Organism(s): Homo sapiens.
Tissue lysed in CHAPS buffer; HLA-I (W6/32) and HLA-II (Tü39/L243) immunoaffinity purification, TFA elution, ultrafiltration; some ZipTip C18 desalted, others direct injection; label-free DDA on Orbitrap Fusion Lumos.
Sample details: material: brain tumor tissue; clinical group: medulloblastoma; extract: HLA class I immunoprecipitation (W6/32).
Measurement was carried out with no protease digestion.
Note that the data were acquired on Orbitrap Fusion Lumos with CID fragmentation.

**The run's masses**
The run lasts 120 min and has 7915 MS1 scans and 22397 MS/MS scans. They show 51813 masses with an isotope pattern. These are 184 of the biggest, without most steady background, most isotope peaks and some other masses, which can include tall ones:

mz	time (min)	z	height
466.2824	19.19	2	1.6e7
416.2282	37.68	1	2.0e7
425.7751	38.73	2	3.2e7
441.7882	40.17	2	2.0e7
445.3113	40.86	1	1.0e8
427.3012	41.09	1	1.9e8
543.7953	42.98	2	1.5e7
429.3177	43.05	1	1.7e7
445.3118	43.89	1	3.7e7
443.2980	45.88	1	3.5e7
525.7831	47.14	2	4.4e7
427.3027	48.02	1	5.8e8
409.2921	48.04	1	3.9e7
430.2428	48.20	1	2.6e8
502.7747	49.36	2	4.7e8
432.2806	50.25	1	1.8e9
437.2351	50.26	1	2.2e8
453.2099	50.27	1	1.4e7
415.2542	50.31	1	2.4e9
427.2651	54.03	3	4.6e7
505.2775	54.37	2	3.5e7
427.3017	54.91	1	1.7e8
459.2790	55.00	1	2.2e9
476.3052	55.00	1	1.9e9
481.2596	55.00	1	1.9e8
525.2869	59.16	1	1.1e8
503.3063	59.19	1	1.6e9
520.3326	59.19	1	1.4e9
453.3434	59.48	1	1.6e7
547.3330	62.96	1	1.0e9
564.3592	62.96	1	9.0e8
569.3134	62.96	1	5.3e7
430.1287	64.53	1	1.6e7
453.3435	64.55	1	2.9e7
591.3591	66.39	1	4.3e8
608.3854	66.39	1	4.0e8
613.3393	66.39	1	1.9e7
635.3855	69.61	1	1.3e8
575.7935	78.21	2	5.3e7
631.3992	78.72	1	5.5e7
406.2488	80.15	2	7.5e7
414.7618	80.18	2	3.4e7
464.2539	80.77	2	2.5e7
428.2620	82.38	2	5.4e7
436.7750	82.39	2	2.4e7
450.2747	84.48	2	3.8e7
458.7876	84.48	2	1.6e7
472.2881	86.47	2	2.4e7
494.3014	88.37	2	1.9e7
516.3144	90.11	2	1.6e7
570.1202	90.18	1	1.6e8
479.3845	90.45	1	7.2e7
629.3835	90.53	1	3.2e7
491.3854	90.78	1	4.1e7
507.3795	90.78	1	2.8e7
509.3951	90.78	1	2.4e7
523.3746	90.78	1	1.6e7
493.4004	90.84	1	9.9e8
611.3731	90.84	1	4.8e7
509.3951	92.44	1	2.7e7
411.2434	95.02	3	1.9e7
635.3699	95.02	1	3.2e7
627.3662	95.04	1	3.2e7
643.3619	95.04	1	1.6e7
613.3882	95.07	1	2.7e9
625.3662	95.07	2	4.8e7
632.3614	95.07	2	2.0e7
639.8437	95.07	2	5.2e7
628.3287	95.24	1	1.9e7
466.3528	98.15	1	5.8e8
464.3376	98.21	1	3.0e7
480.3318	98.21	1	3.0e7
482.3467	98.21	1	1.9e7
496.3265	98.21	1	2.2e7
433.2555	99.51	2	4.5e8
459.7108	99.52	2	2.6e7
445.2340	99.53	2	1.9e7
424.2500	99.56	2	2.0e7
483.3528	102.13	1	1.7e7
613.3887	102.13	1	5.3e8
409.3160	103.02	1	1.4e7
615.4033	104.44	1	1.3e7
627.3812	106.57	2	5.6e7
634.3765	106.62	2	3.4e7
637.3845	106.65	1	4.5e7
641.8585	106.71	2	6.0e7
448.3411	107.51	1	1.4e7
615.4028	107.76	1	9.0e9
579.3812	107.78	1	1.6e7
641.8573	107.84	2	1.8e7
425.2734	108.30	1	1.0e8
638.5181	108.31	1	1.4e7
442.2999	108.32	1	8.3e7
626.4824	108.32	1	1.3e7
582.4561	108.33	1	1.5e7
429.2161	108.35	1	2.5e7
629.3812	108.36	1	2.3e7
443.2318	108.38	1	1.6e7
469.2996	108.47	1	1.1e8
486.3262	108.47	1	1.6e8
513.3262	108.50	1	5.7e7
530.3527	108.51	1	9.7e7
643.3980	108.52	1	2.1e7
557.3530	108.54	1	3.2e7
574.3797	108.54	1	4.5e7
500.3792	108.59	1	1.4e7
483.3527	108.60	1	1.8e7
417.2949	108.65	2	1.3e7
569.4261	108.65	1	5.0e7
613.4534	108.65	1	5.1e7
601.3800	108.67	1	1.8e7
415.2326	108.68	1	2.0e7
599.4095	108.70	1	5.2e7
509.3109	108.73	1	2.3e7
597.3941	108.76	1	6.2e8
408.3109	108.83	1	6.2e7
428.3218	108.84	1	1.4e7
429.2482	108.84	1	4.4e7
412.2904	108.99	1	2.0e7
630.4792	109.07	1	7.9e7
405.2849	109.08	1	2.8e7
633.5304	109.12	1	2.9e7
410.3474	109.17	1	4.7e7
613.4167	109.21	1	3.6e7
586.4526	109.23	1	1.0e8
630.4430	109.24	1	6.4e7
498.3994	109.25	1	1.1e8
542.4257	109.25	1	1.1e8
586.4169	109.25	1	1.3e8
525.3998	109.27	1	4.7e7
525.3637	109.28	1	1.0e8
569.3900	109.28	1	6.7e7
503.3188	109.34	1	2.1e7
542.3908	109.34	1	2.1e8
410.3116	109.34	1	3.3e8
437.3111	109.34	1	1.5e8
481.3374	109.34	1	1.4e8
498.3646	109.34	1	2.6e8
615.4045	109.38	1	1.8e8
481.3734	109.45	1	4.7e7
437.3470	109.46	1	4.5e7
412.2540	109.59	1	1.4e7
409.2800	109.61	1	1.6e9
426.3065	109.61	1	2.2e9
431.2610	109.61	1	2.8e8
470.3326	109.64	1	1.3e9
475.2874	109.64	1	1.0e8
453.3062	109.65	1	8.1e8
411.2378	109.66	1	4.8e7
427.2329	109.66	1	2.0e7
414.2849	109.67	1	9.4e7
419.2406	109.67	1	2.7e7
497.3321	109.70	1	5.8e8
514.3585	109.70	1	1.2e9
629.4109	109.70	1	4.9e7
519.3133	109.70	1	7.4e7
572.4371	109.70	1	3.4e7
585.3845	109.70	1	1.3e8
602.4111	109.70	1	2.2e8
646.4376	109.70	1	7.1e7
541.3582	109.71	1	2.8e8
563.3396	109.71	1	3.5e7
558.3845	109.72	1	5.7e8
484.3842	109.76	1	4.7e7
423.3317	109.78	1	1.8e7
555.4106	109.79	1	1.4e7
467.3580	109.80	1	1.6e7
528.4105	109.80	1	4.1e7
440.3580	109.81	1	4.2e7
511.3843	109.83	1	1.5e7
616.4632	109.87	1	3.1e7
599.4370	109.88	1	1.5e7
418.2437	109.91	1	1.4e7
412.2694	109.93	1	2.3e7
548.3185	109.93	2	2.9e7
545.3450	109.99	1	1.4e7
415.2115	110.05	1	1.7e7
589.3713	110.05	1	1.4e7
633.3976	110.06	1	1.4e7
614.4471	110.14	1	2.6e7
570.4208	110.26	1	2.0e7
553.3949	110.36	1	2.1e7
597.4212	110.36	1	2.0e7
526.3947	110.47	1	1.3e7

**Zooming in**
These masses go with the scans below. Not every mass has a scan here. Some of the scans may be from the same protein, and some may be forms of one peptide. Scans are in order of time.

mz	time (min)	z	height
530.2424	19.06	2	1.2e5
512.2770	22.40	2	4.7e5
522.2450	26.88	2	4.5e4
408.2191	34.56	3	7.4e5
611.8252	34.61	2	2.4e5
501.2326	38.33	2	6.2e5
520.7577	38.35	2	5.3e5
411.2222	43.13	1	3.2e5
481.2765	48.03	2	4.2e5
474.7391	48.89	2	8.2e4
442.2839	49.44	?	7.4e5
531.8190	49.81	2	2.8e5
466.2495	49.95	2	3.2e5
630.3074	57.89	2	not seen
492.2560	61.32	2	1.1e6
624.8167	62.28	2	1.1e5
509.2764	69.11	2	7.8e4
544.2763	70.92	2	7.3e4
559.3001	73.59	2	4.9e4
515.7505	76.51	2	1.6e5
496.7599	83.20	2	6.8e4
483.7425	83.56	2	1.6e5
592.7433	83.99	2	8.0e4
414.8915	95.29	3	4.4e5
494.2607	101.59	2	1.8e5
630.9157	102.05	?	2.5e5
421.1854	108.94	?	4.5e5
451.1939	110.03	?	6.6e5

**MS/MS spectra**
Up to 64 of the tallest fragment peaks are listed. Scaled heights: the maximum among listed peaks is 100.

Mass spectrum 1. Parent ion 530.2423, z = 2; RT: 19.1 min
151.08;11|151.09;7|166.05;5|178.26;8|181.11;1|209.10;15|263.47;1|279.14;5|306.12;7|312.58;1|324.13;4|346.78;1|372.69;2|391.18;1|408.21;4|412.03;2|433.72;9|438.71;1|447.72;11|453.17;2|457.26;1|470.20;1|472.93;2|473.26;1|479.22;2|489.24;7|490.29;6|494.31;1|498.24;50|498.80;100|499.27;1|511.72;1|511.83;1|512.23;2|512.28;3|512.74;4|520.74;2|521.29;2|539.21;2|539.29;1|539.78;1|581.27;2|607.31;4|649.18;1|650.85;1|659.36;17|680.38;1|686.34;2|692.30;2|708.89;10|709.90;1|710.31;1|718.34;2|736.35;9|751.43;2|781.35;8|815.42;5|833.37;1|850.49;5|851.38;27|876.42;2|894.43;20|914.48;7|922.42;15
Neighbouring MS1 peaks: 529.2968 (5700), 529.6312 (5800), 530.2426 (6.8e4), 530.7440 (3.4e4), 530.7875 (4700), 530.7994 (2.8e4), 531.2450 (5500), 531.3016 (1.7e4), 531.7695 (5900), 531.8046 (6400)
Fragment matches:
* 166.05 = y1
* 181.11 = a2
* 209.10 = b2
* 279.14 = y2
* 306.12 = b3-H2O
* 324.13 = b3
* 391.18 = b7^2
* 438.71 = b8-H2O^2
* 447.72 = b8^2
* 453.17 = b4
* 479.22 = y4
* 498.24 = prec-CH4SO^2
* 581.27 = b5
* 607.31 = y5
* 692.30 = b6-H2O
* 710.31 = b6
* 718.34 = y6-H2O
* 736.35 = y6
* 781.35 = b7
* 833.37 = y7-H2O
* 851.38 = y7
* 876.42 = b8-H2O
* 894.43 = b8
* 922.42 = y8
Putative peptide: HADEKEALM[Oxidation] [high, 99%]

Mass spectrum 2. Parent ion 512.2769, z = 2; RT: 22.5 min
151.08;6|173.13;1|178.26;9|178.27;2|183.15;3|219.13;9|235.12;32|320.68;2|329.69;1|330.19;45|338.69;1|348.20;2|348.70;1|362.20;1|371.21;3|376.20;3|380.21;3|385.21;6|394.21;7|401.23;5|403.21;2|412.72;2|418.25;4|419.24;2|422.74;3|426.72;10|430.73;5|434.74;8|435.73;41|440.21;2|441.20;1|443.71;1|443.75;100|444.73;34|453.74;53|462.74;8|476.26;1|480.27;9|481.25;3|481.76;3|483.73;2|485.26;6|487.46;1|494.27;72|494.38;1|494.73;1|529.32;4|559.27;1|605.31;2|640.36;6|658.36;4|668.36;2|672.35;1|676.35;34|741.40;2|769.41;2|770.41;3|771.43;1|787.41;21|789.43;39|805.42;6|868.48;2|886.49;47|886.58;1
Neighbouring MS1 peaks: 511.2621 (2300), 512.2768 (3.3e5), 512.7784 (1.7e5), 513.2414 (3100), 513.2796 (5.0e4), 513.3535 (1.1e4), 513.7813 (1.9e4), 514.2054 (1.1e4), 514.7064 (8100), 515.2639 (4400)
Fragment matches:
* 219.13 = y2
* 235.12 = b2
* 329.69 = b6-H2O^2
* 330.19 = b3-H2O
* 338.69 = b6^2
* 348.20 = b3
* 394.21 = b7-H2O^2
* 401.23 = b4-H2O
* 403.21 = b7^2
* 419.24 = b4
* 434.74 = y8-H2O^2
* 443.75 = y8^2
* 444.73 = b8-H2O^2
* 453.74 = b8^2
* 529.32 = b5-H2O
* 605.31 = y5
* 658.36 = b6-H2O
* 668.36 = int. PIAKEE
* 676.35 = y6
* 771.43 = y7-H2O
* 787.41 = b7-H2O
* 789.43 = y7
* 805.42 = b7
* 868.48 = y8-H2O
* 886.49 = y8
Putative peptide: HPIAKEETV [high, 99%]

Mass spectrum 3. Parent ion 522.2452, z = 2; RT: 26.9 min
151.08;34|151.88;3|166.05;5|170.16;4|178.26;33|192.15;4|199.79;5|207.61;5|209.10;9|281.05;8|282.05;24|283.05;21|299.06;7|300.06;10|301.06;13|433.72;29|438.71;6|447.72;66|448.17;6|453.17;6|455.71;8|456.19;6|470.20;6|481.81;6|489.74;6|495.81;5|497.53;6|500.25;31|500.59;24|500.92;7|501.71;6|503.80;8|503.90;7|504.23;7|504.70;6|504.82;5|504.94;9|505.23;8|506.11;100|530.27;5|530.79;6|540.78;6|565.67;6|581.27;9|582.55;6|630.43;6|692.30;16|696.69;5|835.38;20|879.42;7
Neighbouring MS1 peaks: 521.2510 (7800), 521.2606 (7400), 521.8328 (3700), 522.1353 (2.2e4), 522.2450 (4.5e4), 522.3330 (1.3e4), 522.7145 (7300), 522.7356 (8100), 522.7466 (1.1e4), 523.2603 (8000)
Relative to scan 1, the neutral mass is about 15.99 Da lighter. The peaks in common include that scan's b2, b4, b5 and b8^2. Shifted by that mass: that scan's y7 to 835.38.
Fragment matches:
* 209.10 = b2
* 438.71 = b8-H2O^2
* 447.72 = b8^2
* 453.17 = b4
* 581.27 = b5
* 692.30 = b6-H2O
* 835.38 = y7
Putative peptide: HADEKEALM [high, 98%]

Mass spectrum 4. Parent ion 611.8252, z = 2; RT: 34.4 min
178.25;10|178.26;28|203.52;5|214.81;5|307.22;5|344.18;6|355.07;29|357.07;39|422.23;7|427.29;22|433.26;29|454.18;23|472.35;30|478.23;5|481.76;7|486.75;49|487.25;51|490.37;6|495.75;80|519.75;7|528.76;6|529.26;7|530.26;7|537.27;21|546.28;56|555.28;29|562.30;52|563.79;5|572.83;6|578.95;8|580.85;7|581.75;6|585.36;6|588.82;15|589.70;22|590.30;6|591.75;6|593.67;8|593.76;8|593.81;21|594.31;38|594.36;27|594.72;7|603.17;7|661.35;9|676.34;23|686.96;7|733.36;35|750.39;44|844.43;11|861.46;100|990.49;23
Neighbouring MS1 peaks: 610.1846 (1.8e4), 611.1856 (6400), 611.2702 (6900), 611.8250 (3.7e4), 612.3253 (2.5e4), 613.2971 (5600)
Fragment matches:
* 344.18 = y3-H2O
* 422.23 = b7-H2O^2
* 433.26 = b3
* 486.75 = b8-H2O^2
* 487.25 = b8-H2O^2 iso1
* 495.75 = b8^2
* 537.27 = b9-H2O^2
* 546.28 = b9^2
* 562.30 = b4
* 661.35 = y6
* 676.34 = b5
* 733.36 = b6
* 844.43 = b7-NH3
* 861.46 = b7
* 990.49 = b8
Putative peptide: RYLENGKETL [high, 99%]

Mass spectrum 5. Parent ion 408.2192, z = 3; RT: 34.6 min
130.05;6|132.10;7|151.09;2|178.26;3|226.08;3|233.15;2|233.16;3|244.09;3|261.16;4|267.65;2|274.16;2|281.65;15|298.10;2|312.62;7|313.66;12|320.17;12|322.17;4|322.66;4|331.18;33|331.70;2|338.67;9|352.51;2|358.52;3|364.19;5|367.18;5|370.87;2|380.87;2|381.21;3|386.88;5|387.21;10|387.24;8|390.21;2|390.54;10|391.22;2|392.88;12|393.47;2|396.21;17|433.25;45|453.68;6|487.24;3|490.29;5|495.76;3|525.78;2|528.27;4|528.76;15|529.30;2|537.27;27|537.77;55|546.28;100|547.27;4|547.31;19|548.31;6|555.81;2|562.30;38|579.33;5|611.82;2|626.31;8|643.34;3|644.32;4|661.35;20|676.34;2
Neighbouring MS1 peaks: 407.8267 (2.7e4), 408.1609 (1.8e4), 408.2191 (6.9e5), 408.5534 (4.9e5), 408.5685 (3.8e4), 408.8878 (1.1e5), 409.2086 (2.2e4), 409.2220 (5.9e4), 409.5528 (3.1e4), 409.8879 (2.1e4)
The same neutral mass as scan 4, at another charge and at about the same time. The peaks in common include that scan's b3, b4, b5, b8^2, b9^2 and y6.
Fragment matches:
* 132.10 = y1
* 226.08 = int. EN-H2O
* 233.15 = y2
* 244.09 = int. EN
* 274.16 = y5^2
* 281.65 = b4^2
* 320.17 = b2
* 322.17 = y6-H2O^2
* 322.66 = y6-NH3^2
* 331.18 = y6^2
* 338.67 = b5^2
* 367.18 = b6^2
* 433.25 = b3
* 487.24 = b8-NH3^2
* 490.29 = y4
* 495.76 = b8^2
* 529.30 = y5-H2O
* 537.27 = b9-H2O^2
* 537.77 = b9-NH3^2
* 546.28 = b9^2
* 562.30 = b4
* 611.82 = prec^2
* 643.34 = y6-H2O
* 644.32 = y6-NH3
* 661.35 = y6
* 676.34 = b5
Putative peptide: RYLENGKETL [high, 99%]

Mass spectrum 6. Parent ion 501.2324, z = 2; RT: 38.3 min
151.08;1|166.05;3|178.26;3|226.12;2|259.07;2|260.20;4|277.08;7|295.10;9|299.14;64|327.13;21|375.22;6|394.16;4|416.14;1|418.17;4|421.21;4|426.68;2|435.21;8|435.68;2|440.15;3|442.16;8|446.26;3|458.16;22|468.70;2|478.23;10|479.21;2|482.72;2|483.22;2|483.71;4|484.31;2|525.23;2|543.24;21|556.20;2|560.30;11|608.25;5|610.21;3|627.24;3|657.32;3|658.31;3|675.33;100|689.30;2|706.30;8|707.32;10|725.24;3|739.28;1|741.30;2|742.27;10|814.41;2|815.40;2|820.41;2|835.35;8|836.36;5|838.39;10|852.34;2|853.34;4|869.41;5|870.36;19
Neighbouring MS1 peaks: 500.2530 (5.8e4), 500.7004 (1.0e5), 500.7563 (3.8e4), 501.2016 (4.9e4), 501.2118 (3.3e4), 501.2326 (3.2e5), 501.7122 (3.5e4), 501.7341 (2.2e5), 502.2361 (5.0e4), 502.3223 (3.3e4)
Fragment matches:
* 260.20 = y2
* 299.14 = a2
* 327.13 = b2
* 375.22 = y3
* 416.14 = int. DNAD
* 426.68 = b7-H2O^2
* 442.16 = b3
* 446.26 = y4
* 556.20 = b4
* 560.30 = y5
* 610.21 = b5-NH3
* 627.24 = b5
* 657.32 = y6-H2O
* 658.31 = y6-NH3
* 675.33 = y6
* 725.24 = b6-NH3
* 742.27 = b6
* 838.39 = y7
* 853.34 = b7-NH3
* 870.36 = b7
Putative peptide: YYDNADKL [high, 99%]

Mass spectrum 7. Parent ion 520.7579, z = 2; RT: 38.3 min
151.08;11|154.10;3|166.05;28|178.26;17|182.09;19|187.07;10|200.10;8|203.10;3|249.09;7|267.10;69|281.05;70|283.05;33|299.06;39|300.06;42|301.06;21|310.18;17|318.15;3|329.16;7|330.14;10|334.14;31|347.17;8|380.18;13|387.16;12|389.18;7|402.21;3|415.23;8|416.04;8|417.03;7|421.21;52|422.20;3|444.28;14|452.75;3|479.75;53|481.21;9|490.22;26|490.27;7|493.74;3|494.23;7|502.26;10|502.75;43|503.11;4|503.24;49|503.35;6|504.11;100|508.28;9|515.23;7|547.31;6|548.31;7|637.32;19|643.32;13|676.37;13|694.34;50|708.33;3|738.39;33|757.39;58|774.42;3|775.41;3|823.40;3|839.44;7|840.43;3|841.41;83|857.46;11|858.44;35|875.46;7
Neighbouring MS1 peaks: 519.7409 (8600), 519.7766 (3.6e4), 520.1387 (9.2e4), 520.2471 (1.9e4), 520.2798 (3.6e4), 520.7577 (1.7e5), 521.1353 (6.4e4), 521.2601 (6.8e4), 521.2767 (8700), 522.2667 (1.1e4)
Fragment matches:
* 166.05 = y1
* 182.09 = b2-H2O
* 187.07 = int. GE
* 200.10 = b2
* 203.10 = y2-CH4SO
* 249.09 = y2-H2O
* 267.10 = y2
* 329.16 = b3-H2O
* 330.14 = b3-NH3
* 334.14 = int. FGE
* 347.17 = b3
* 380.18 = y3
* 387.16 = b4-NH3
* 421.21 = y7^2
* 444.28 = y4-CH4SO
* 490.27 = y4-H2O
* 508.28 = y4
* 515.23 = b5-H2O
* 637.32 = y5
* 643.32 = b6-H2O
* 694.34 = y6
* 757.39 = b7-NH3
* 774.42 = b7
* 823.40 = y7-H2O
* 841.41 = y7
* 857.46 = b8-H2O
* 858.44 = b8-NH3
* 875.46 = b8
Putative peptide: QAFGEKITM[Oxidation] [high, 99%]

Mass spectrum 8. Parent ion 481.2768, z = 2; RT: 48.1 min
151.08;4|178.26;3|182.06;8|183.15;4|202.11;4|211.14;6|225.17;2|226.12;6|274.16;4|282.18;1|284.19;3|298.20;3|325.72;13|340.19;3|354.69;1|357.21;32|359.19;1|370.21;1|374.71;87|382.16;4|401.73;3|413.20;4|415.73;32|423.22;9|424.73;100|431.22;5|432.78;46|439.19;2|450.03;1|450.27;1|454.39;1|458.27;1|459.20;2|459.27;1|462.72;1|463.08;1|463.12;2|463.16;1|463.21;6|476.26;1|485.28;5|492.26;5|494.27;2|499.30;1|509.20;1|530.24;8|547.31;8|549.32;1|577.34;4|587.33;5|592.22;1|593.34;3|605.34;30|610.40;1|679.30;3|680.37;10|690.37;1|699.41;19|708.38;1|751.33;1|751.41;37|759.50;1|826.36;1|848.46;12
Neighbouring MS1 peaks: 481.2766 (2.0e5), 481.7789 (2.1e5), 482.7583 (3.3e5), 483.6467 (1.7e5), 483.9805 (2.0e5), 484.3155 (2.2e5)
Fragment matches:
* 183.15 = a2
* 211.14 = b2
* 226.12 = int. PQ
* 282.18 = b3
* 340.19 = y3-NH3
* 357.21 = y3
* 415.73 = b8^2
* 424.73 = y8^2
* 450.27 = b5-H2O
* 476.26 = y4-H2O
* 492.26 = int. PASVH
* 494.27 = y4
* 577.34 = a6
* 587.33 = b6-H2O
* 593.34 = y5
* 605.34 = b6
* 680.37 = y6
* 751.41 = y7
* 848.46 = y8
Putative peptide: LPASVHPQL [high, 99%]

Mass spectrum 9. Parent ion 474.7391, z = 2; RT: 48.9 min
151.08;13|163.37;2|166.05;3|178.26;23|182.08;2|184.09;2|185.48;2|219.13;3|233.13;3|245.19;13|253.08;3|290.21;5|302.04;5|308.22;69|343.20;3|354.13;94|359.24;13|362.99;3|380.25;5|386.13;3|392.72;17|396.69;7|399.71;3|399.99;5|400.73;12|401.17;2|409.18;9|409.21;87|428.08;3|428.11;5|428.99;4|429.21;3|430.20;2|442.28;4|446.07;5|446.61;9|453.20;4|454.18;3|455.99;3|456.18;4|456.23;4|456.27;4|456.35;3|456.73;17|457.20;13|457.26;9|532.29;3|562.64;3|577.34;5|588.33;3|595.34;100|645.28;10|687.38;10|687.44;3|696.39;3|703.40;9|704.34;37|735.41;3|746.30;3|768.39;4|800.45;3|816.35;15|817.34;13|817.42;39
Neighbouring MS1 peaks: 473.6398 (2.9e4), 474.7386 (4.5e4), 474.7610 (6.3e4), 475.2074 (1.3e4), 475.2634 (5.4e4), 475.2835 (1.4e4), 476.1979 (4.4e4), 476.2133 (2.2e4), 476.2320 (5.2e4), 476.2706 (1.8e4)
Fragment matches:
* 166.05 = y1
* 253.08 = y2
* 354.13 = y3
* 453.20 = y4
* 577.34 = b6-H2O
* 595.34 = b6
* 696.39 = b7
Putative peptide: EVGPLVTSM[Oxidation] [fairly high, 95%]

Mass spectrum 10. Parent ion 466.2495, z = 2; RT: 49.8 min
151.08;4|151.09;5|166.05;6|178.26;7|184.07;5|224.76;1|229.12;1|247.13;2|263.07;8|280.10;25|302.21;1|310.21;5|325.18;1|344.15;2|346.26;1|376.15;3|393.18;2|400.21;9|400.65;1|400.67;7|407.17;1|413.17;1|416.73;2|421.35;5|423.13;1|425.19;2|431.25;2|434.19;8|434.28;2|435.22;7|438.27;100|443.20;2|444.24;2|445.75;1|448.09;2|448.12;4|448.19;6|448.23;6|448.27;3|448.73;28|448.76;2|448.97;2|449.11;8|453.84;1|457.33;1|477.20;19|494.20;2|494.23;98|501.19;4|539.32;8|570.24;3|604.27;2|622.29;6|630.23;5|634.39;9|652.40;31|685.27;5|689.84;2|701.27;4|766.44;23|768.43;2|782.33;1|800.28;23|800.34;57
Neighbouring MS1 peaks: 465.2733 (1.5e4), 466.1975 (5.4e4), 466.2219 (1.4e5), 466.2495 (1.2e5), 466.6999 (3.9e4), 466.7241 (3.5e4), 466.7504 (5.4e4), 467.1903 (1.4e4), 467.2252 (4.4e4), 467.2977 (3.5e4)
Fragment matches:
* 166.05 = y1
* 263.07 = y2-NH3
* 280.10 = y2
* 310.21 = b3
* 325.18 = int. PVGA
* 376.15 = y3-NH3
* 393.18 = y3
* 438.27 = b5
* 477.20 = y4-NH3
* 494.23 = y4
* 539.32 = b6
* 604.27 = y6-H2O
* 622.29 = y6
* 634.39 = b7-H2O
* 652.40 = b7
* 766.44 = b8
Putative peptide: LPVGATINM[Oxidation] [high, 99%]
Looks chimeric with: DAQADEAVL, charge 2, m/z 466.22; its peaks: y3 302.21, y4 431.25, b5 501.19, b6 630.23, b7 701.27, b8 800.34

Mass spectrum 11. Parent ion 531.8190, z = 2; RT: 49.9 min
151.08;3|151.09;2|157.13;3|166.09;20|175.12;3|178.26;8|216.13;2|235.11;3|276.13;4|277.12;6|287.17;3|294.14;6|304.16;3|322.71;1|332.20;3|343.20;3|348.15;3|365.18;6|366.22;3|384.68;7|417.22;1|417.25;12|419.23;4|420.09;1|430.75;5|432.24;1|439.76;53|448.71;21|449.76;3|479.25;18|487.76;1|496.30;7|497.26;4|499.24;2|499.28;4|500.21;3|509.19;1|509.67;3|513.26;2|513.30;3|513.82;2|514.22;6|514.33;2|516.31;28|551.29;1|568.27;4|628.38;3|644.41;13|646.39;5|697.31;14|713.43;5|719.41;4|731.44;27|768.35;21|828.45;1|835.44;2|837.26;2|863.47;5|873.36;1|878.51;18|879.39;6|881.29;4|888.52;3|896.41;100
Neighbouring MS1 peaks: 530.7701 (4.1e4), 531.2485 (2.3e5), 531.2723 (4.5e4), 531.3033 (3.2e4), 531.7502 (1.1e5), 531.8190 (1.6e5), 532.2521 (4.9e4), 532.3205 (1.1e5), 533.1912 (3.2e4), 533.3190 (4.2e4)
Fragment matches:
* 157.13 = a2
* 175.12 = y1
* 304.16 = y2
* 322.71 = y5^2
* 332.20 = b3
* 366.22 = y6^2
* 417.25 = y3
* 419.23 = b4
* 430.75 = y7-H2O^2
* 439.76 = y7^2
* 496.30 = y8^2
* 499.28 = y4-NH3
* 516.31 = y4
* 628.38 = b6-H2O
* 644.41 = y5
* 646.39 = b6
* 713.43 = y6-H2O
* 731.44 = y6
* 878.51 = y7
* 888.52 = b8
Putative peptide: ALFSKVLER [high, 99%]
Looks chimeric with: IPNENEAQF, charge 2, m/z 531.25; its peaks: y1 166.09, y2 294.14, y3 365.18, b5 568.27, b6 697.31, b7 768.35, b8 896.41

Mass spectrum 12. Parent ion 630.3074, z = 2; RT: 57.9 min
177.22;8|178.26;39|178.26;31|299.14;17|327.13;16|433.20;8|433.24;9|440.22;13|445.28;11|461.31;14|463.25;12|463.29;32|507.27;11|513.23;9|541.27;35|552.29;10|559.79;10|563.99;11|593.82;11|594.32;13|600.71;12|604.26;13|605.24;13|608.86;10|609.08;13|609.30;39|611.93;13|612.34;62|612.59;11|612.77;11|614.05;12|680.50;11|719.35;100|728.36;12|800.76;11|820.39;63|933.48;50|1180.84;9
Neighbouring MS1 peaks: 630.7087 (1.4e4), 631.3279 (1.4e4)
Fragment matches:
* 299.14 = a2
* 327.13 = b2
* 440.22 = b3
* 507.27 = y4
* 541.27 = b4
* 719.35 = y6
* 820.39 = y7
* 933.48 = y8
Putative peptide: YYLTPDGQRF [fairly high, 90%]

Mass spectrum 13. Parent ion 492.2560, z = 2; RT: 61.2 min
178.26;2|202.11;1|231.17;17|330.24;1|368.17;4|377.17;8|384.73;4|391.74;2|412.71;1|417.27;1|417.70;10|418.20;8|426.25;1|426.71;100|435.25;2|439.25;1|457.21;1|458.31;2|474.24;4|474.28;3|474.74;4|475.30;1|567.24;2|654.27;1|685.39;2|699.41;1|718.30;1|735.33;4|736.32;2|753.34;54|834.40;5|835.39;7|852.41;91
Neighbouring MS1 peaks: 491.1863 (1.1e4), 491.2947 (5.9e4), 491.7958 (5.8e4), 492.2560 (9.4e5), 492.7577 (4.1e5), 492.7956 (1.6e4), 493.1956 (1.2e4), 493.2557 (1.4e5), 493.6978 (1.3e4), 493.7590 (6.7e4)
Fragment matches:
* 231.17 = y2
* 330.24 = y3
* 417.27 = y4
* 567.24 = b5
* 654.27 = b6
* 735.33 = b7-H2O
* 753.34 = b7
* 834.40 = b8-H2O
* 835.39 = b8-NH3
* 852.41 = b8
Putative peptide: QPDPESVVL [high, 99%]

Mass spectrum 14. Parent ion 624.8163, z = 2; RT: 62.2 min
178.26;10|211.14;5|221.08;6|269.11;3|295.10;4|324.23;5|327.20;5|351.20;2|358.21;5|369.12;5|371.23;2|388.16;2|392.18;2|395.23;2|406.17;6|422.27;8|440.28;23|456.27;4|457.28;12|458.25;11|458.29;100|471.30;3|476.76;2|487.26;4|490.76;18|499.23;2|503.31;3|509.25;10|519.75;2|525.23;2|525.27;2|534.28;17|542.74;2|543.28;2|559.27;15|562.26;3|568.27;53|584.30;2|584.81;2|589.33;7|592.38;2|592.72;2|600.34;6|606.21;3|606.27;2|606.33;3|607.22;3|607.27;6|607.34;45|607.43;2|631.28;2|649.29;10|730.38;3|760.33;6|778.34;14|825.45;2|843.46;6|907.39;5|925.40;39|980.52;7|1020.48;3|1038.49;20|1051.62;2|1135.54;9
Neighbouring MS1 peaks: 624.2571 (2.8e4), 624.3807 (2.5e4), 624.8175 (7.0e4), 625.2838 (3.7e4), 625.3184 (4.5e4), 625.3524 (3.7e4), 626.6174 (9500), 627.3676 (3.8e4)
Fragment matches:
* 211.14 = b2
* 269.11 = y2
* 324.23 = b3
* 358.21 = int. PIF
* 388.16 = y3-H2O
* 406.17 = y3
* 471.30 = b4
* 487.26 = int. PIFE
* 490.76 = b9^2
* 519.75 = y9^2
* 525.27 = b10-H2O^2
* 534.28 = b10^2
* 559.27 = y10-H2O^2
* 562.26 = y5
* 568.27 = y10^2
* 600.34 = b5
* 631.28 = y6-H2O
* 649.29 = y6
* 760.33 = y7-H2O
* 778.34 = y7
* 825.45 = b8-H2O
* 843.46 = b8
* 907.39 = y8-H2O
* 925.40 = y8
* 980.52 = b9
* 1020.48 = y9-H2O
* 1038.49 = y9
* 1135.54 = y10
Putative peptide: IPIFESGVHSY [high, 99%]

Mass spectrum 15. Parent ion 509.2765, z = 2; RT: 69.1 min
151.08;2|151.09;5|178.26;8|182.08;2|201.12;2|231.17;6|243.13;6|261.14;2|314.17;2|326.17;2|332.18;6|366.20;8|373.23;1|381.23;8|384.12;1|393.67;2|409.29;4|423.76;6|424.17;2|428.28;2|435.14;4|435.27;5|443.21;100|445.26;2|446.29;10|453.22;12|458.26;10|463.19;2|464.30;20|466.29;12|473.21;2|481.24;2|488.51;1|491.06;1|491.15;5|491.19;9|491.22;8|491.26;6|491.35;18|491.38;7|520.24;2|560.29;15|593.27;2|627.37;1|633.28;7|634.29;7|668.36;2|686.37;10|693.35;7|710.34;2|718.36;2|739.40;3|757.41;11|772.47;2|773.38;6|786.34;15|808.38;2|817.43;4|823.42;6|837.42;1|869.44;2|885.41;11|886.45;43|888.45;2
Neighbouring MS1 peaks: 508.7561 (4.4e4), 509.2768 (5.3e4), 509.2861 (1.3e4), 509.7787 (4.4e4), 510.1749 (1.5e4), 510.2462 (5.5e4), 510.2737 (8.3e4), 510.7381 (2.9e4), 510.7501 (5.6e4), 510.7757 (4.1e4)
Fragment matches:
* 201.12 = b2
* 243.13 = y2-H2O
* 261.14 = y2
* 314.17 = y3-H2O
* 332.18 = y3
* 445.26 = y4
* 458.26 = b5
* 560.29 = y5
* 668.36 = b7-H2O
* 686.37 = b7
* 718.36 = y7
* 739.40 = b8-H2O
* 757.41 = b8
* 817.43 = y8
* 886.45 = b9
Putative peptide: TVVGTDIAEL [high, 99%]

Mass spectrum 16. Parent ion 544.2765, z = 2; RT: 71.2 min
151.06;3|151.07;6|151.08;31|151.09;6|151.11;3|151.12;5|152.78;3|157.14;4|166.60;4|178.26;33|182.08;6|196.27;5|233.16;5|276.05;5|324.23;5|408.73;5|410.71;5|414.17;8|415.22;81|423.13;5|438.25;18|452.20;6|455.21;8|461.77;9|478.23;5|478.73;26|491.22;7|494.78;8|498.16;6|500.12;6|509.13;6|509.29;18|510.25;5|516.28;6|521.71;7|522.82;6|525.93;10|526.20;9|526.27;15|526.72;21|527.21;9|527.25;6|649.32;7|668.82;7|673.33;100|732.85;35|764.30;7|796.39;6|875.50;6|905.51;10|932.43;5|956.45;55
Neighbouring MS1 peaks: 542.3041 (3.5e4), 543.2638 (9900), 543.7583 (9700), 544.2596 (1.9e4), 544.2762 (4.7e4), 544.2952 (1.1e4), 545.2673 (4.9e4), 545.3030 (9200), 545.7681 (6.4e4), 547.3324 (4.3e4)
Fragment matches:
* 415.22 = y4
* 478.73 = b8^2
* 526.27 = b4
* 649.32 = y6
* 673.33 = b5
* 796.39 = y7
* 956.45 = b8
Putative peptide: KYFSFPGEL [high, 99%]

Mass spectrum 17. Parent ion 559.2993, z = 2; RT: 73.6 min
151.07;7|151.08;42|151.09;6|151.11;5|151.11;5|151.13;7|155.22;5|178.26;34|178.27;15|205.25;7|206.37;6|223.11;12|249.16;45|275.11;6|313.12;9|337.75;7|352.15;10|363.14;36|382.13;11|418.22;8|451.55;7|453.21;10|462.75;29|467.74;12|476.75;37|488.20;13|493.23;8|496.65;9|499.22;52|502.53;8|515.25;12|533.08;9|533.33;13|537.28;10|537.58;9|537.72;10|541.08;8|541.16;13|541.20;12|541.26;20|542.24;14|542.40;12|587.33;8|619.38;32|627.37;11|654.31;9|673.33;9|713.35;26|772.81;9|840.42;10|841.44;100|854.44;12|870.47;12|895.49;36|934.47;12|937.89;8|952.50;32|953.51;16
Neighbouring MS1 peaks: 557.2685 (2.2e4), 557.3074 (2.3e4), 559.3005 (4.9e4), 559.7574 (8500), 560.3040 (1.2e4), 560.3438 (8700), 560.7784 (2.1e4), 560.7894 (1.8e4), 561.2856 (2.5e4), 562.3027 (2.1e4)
Fragment matches:
* 223.11 = y2
* 249.16 = a2
* 352.15 = y3
* 499.22 = y4
* 619.38 = b5
* 713.35 = y6
* 841.44 = y7
* 895.49 = b7
Putative peptide: LYKTIFEGF [high, 99%]

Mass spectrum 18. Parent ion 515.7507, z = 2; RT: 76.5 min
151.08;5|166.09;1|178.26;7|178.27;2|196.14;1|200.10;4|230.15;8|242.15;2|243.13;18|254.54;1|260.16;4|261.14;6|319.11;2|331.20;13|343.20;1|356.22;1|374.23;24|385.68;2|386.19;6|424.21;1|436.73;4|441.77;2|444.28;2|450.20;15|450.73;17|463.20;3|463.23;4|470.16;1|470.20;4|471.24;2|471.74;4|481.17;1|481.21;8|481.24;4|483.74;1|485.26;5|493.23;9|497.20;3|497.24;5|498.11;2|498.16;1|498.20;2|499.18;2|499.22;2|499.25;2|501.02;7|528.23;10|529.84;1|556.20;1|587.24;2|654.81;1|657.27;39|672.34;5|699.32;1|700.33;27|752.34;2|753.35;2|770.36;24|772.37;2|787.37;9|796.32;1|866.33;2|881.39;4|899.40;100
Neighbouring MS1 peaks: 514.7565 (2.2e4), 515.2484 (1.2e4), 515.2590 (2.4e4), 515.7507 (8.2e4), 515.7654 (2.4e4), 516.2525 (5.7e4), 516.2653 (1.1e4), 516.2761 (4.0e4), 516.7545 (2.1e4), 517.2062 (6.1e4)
Fragment matches:
* 243.13 = y2-H2O
* 261.14 = y2
* 356.22 = y3-H2O
* 374.23 = y3
* 485.26 = y4-H2O
* 528.23 = b5
* 657.27 = b6
* 752.34 = b7-H2O
* 770.36 = b7
* 881.39 = b8-H2O
* 899.40 = b8
Putative peptide: SPDDLELEL [high, 98%]

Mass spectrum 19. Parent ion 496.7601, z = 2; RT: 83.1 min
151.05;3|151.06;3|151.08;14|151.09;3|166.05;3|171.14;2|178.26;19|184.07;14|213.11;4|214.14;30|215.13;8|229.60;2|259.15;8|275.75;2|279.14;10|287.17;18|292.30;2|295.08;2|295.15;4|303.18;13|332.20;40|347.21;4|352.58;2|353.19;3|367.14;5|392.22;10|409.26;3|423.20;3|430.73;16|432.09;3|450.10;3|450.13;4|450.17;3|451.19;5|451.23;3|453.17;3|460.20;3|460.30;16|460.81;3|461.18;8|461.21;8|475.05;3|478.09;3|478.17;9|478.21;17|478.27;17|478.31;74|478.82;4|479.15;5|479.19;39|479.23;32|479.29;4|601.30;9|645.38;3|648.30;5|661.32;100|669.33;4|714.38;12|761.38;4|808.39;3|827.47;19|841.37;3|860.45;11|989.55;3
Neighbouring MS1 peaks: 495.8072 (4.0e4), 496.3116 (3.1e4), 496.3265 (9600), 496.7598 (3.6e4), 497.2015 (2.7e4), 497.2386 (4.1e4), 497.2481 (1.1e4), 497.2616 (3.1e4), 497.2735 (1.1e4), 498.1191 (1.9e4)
Fragment matches:
* 166.05 = y1
* 279.14 = y2
* 332.20 = b3
* 392.22 = y3
* 601.30 = b6
* 661.32 = y6
* 714.38 = b7
* 808.39 = y7
* 827.47 = b8
Putative peptide: IAFPGDILM[Oxidation] [high, 99%]

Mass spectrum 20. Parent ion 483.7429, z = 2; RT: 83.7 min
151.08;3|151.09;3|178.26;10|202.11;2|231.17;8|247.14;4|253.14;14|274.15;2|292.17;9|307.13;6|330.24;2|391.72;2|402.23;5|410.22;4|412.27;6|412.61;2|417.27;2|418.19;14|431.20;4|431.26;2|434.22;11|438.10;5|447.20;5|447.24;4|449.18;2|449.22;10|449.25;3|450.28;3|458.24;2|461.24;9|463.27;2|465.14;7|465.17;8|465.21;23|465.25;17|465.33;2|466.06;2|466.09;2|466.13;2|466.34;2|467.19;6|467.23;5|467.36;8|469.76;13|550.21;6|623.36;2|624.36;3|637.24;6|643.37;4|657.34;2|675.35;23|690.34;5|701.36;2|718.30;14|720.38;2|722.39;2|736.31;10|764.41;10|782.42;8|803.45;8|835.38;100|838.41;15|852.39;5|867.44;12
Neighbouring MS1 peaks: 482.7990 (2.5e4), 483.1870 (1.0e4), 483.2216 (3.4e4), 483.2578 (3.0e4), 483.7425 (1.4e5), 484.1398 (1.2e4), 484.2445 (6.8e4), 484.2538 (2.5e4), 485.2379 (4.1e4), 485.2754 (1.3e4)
Against scan 13, the neutral mass is about 17.03 Da lighter. Recurring here: scan 13's y2, y3 and y4. Moved by the same mass: scan 13's b5 to 550.21, b6 to 637.24, b7 to 736.31, b8 to 835.38.
Fragment matches:
* 231.17 = y2
* 330.24 = y3
* 417.27 = y4
* 550.21 = b5
* 637.24 = b6
* 643.37 = y6
* 718.30 = b7-H2O
* 736.31 = b7
* 835.38 = b8
Putative peptide: [Gln->pyro-Glu]-QPDPESVVL [high, 99%]

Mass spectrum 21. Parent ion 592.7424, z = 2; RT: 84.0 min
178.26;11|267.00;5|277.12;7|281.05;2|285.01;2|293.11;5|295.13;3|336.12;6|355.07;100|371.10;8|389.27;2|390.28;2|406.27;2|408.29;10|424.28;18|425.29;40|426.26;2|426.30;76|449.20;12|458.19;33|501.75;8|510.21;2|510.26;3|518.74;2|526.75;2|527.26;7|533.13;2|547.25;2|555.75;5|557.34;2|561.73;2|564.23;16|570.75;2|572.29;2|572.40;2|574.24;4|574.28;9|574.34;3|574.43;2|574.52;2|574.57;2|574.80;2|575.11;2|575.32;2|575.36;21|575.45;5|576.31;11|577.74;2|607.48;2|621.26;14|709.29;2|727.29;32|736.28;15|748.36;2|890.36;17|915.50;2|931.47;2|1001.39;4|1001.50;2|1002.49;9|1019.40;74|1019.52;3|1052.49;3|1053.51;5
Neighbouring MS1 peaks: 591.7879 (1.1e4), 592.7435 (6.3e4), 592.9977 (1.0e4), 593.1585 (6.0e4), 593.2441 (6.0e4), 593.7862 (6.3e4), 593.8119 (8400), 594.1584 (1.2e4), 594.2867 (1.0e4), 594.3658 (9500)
Fragment matches:
* 277.12 = y2-H2O
* 295.13 = y2
* 336.12 = b3
* 449.20 = b4
* 458.19 = y3
* 564.23 = b5
* 621.26 = y4
* 727.29 = b6
* 736.28 = y5
* 890.36 = b7
* 1001.39 = b8-H2O
* 1019.40 = b8
Putative peptide: DGYIDYYEF [high, 99%]

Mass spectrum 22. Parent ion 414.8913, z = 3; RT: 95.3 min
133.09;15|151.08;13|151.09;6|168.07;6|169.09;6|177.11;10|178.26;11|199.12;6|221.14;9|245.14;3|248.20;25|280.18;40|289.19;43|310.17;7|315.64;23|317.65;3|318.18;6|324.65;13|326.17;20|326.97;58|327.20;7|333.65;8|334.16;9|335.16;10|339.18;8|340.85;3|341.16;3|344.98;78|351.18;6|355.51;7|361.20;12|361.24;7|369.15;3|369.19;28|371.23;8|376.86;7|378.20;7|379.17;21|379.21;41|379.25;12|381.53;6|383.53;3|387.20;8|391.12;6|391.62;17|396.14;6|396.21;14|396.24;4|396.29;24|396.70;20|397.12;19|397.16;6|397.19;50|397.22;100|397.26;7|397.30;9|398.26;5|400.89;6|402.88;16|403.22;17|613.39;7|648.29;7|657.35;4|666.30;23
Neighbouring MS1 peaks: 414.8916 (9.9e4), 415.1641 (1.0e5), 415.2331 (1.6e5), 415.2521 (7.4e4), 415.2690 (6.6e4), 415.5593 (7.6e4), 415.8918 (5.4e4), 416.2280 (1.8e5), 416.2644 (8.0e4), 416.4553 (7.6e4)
Fragment matches: no assignments
Putative peptide: none found

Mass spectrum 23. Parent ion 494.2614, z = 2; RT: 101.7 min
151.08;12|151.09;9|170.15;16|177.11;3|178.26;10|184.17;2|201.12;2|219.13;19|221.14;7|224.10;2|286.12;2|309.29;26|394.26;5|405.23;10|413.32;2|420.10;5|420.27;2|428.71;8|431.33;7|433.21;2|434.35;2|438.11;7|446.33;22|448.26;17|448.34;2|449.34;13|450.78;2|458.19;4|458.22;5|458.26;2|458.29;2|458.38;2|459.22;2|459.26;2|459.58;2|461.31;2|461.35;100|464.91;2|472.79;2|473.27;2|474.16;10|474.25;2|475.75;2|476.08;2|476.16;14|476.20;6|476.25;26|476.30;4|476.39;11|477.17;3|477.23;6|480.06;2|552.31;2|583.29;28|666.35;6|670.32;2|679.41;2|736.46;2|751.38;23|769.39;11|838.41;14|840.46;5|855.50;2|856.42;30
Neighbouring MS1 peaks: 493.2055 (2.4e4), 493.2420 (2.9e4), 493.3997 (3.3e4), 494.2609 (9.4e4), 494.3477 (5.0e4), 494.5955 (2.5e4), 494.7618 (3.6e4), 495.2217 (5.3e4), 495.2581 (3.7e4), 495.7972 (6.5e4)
Fragment matches:
* 201.12 = y2-H2O
* 219.13 = y2
* 405.23 = y4
* 552.31 = y5
* 583.29 = b5
* 666.35 = y6
* 670.32 = b6
* 751.38 = b7-H2O
* 769.39 = b7
* 838.41 = b8-H2O
* 856.42 = b8
Putative peptide: [Gln->pyro-Glu]-QPINFSVSL [high, 99%]

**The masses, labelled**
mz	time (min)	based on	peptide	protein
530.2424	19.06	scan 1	HADEKEALM[Oxidation]	CSF1R
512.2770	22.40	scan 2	HPIAKEETV	VCAN
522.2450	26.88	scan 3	HADEKEALM	CSF1R
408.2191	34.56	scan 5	RYLENGKETL	HLA-A (or a close relative)
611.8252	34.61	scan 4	RYLENGKETL	HLA-A (or a close relative)
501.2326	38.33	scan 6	YYDNADKL	AMOTL1
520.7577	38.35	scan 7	QAFGEKITM[Oxidation]	SDCBP
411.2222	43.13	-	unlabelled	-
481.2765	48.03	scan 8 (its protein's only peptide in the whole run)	LPASVHPQL	SIK2 (rests on one peptide)
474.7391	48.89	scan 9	EVGPLVTSM[Oxidation]	VCAN
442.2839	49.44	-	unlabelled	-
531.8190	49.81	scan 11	ALFSKVLER	DST
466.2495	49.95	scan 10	LPVGATINM[Oxidation]	SLC1A3 (or a close relative)
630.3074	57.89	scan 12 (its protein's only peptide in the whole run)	YYLTPDGQRF	CYP4F2 (or a close relative) (rests on one peptide)
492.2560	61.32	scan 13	QPDPESVVL	SEC23IP
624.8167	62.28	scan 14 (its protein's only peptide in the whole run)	IPIFESGVHSY	CRB2 (rests on one peptide)
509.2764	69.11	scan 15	TVVGTDIAEL	SEC16A
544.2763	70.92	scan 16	KYFSFPGEL	SLC1A3 (or a close relative)
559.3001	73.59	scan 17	LYKTIFEGF	CEP104
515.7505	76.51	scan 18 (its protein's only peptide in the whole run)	SPDDLELEL	UPF2 (rests on one peptide)
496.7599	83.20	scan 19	IAFPGDILM[Oxidation]	SLC1A2
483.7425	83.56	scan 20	[Gln->pyro-Glu]-QPDPESVVL	SEC23IP
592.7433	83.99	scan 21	DGYIDYYEF	DST (or a close relative)
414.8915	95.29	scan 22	unlabelled	-
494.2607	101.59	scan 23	[Gln->pyro-Glu]-QPINFSVSL	SEC16A
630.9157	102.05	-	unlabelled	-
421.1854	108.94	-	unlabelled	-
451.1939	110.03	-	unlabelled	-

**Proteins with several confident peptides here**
- Scans 2 and 9: 2 peptides of Versican core protein (VCAN, P13611). These scans cover residues 494-502 and 1946-1954 of its 3396 residues.
- Scans 10 and 16: 2 peptides of Excitatory amino acid transporter 1 (SLC1A3, P43003). These scans cover residues 79-87 and 391-399 of its 542 residues. Each could also come from a close relative.
- Scans 11 and 21: 2 peptides of Dystonin (DST, Q03001). These scans cover residues 1694-1702 and 7250-7258 of its 7570 residues. 1 of the peptides could also come from a close relative.
- Scans 15 and 23: 2 peptides of Protein transport protein Sec16A (SEC16A, O15027). These scans cover residues 841-849 and 1550-1559 of its 2357 residues.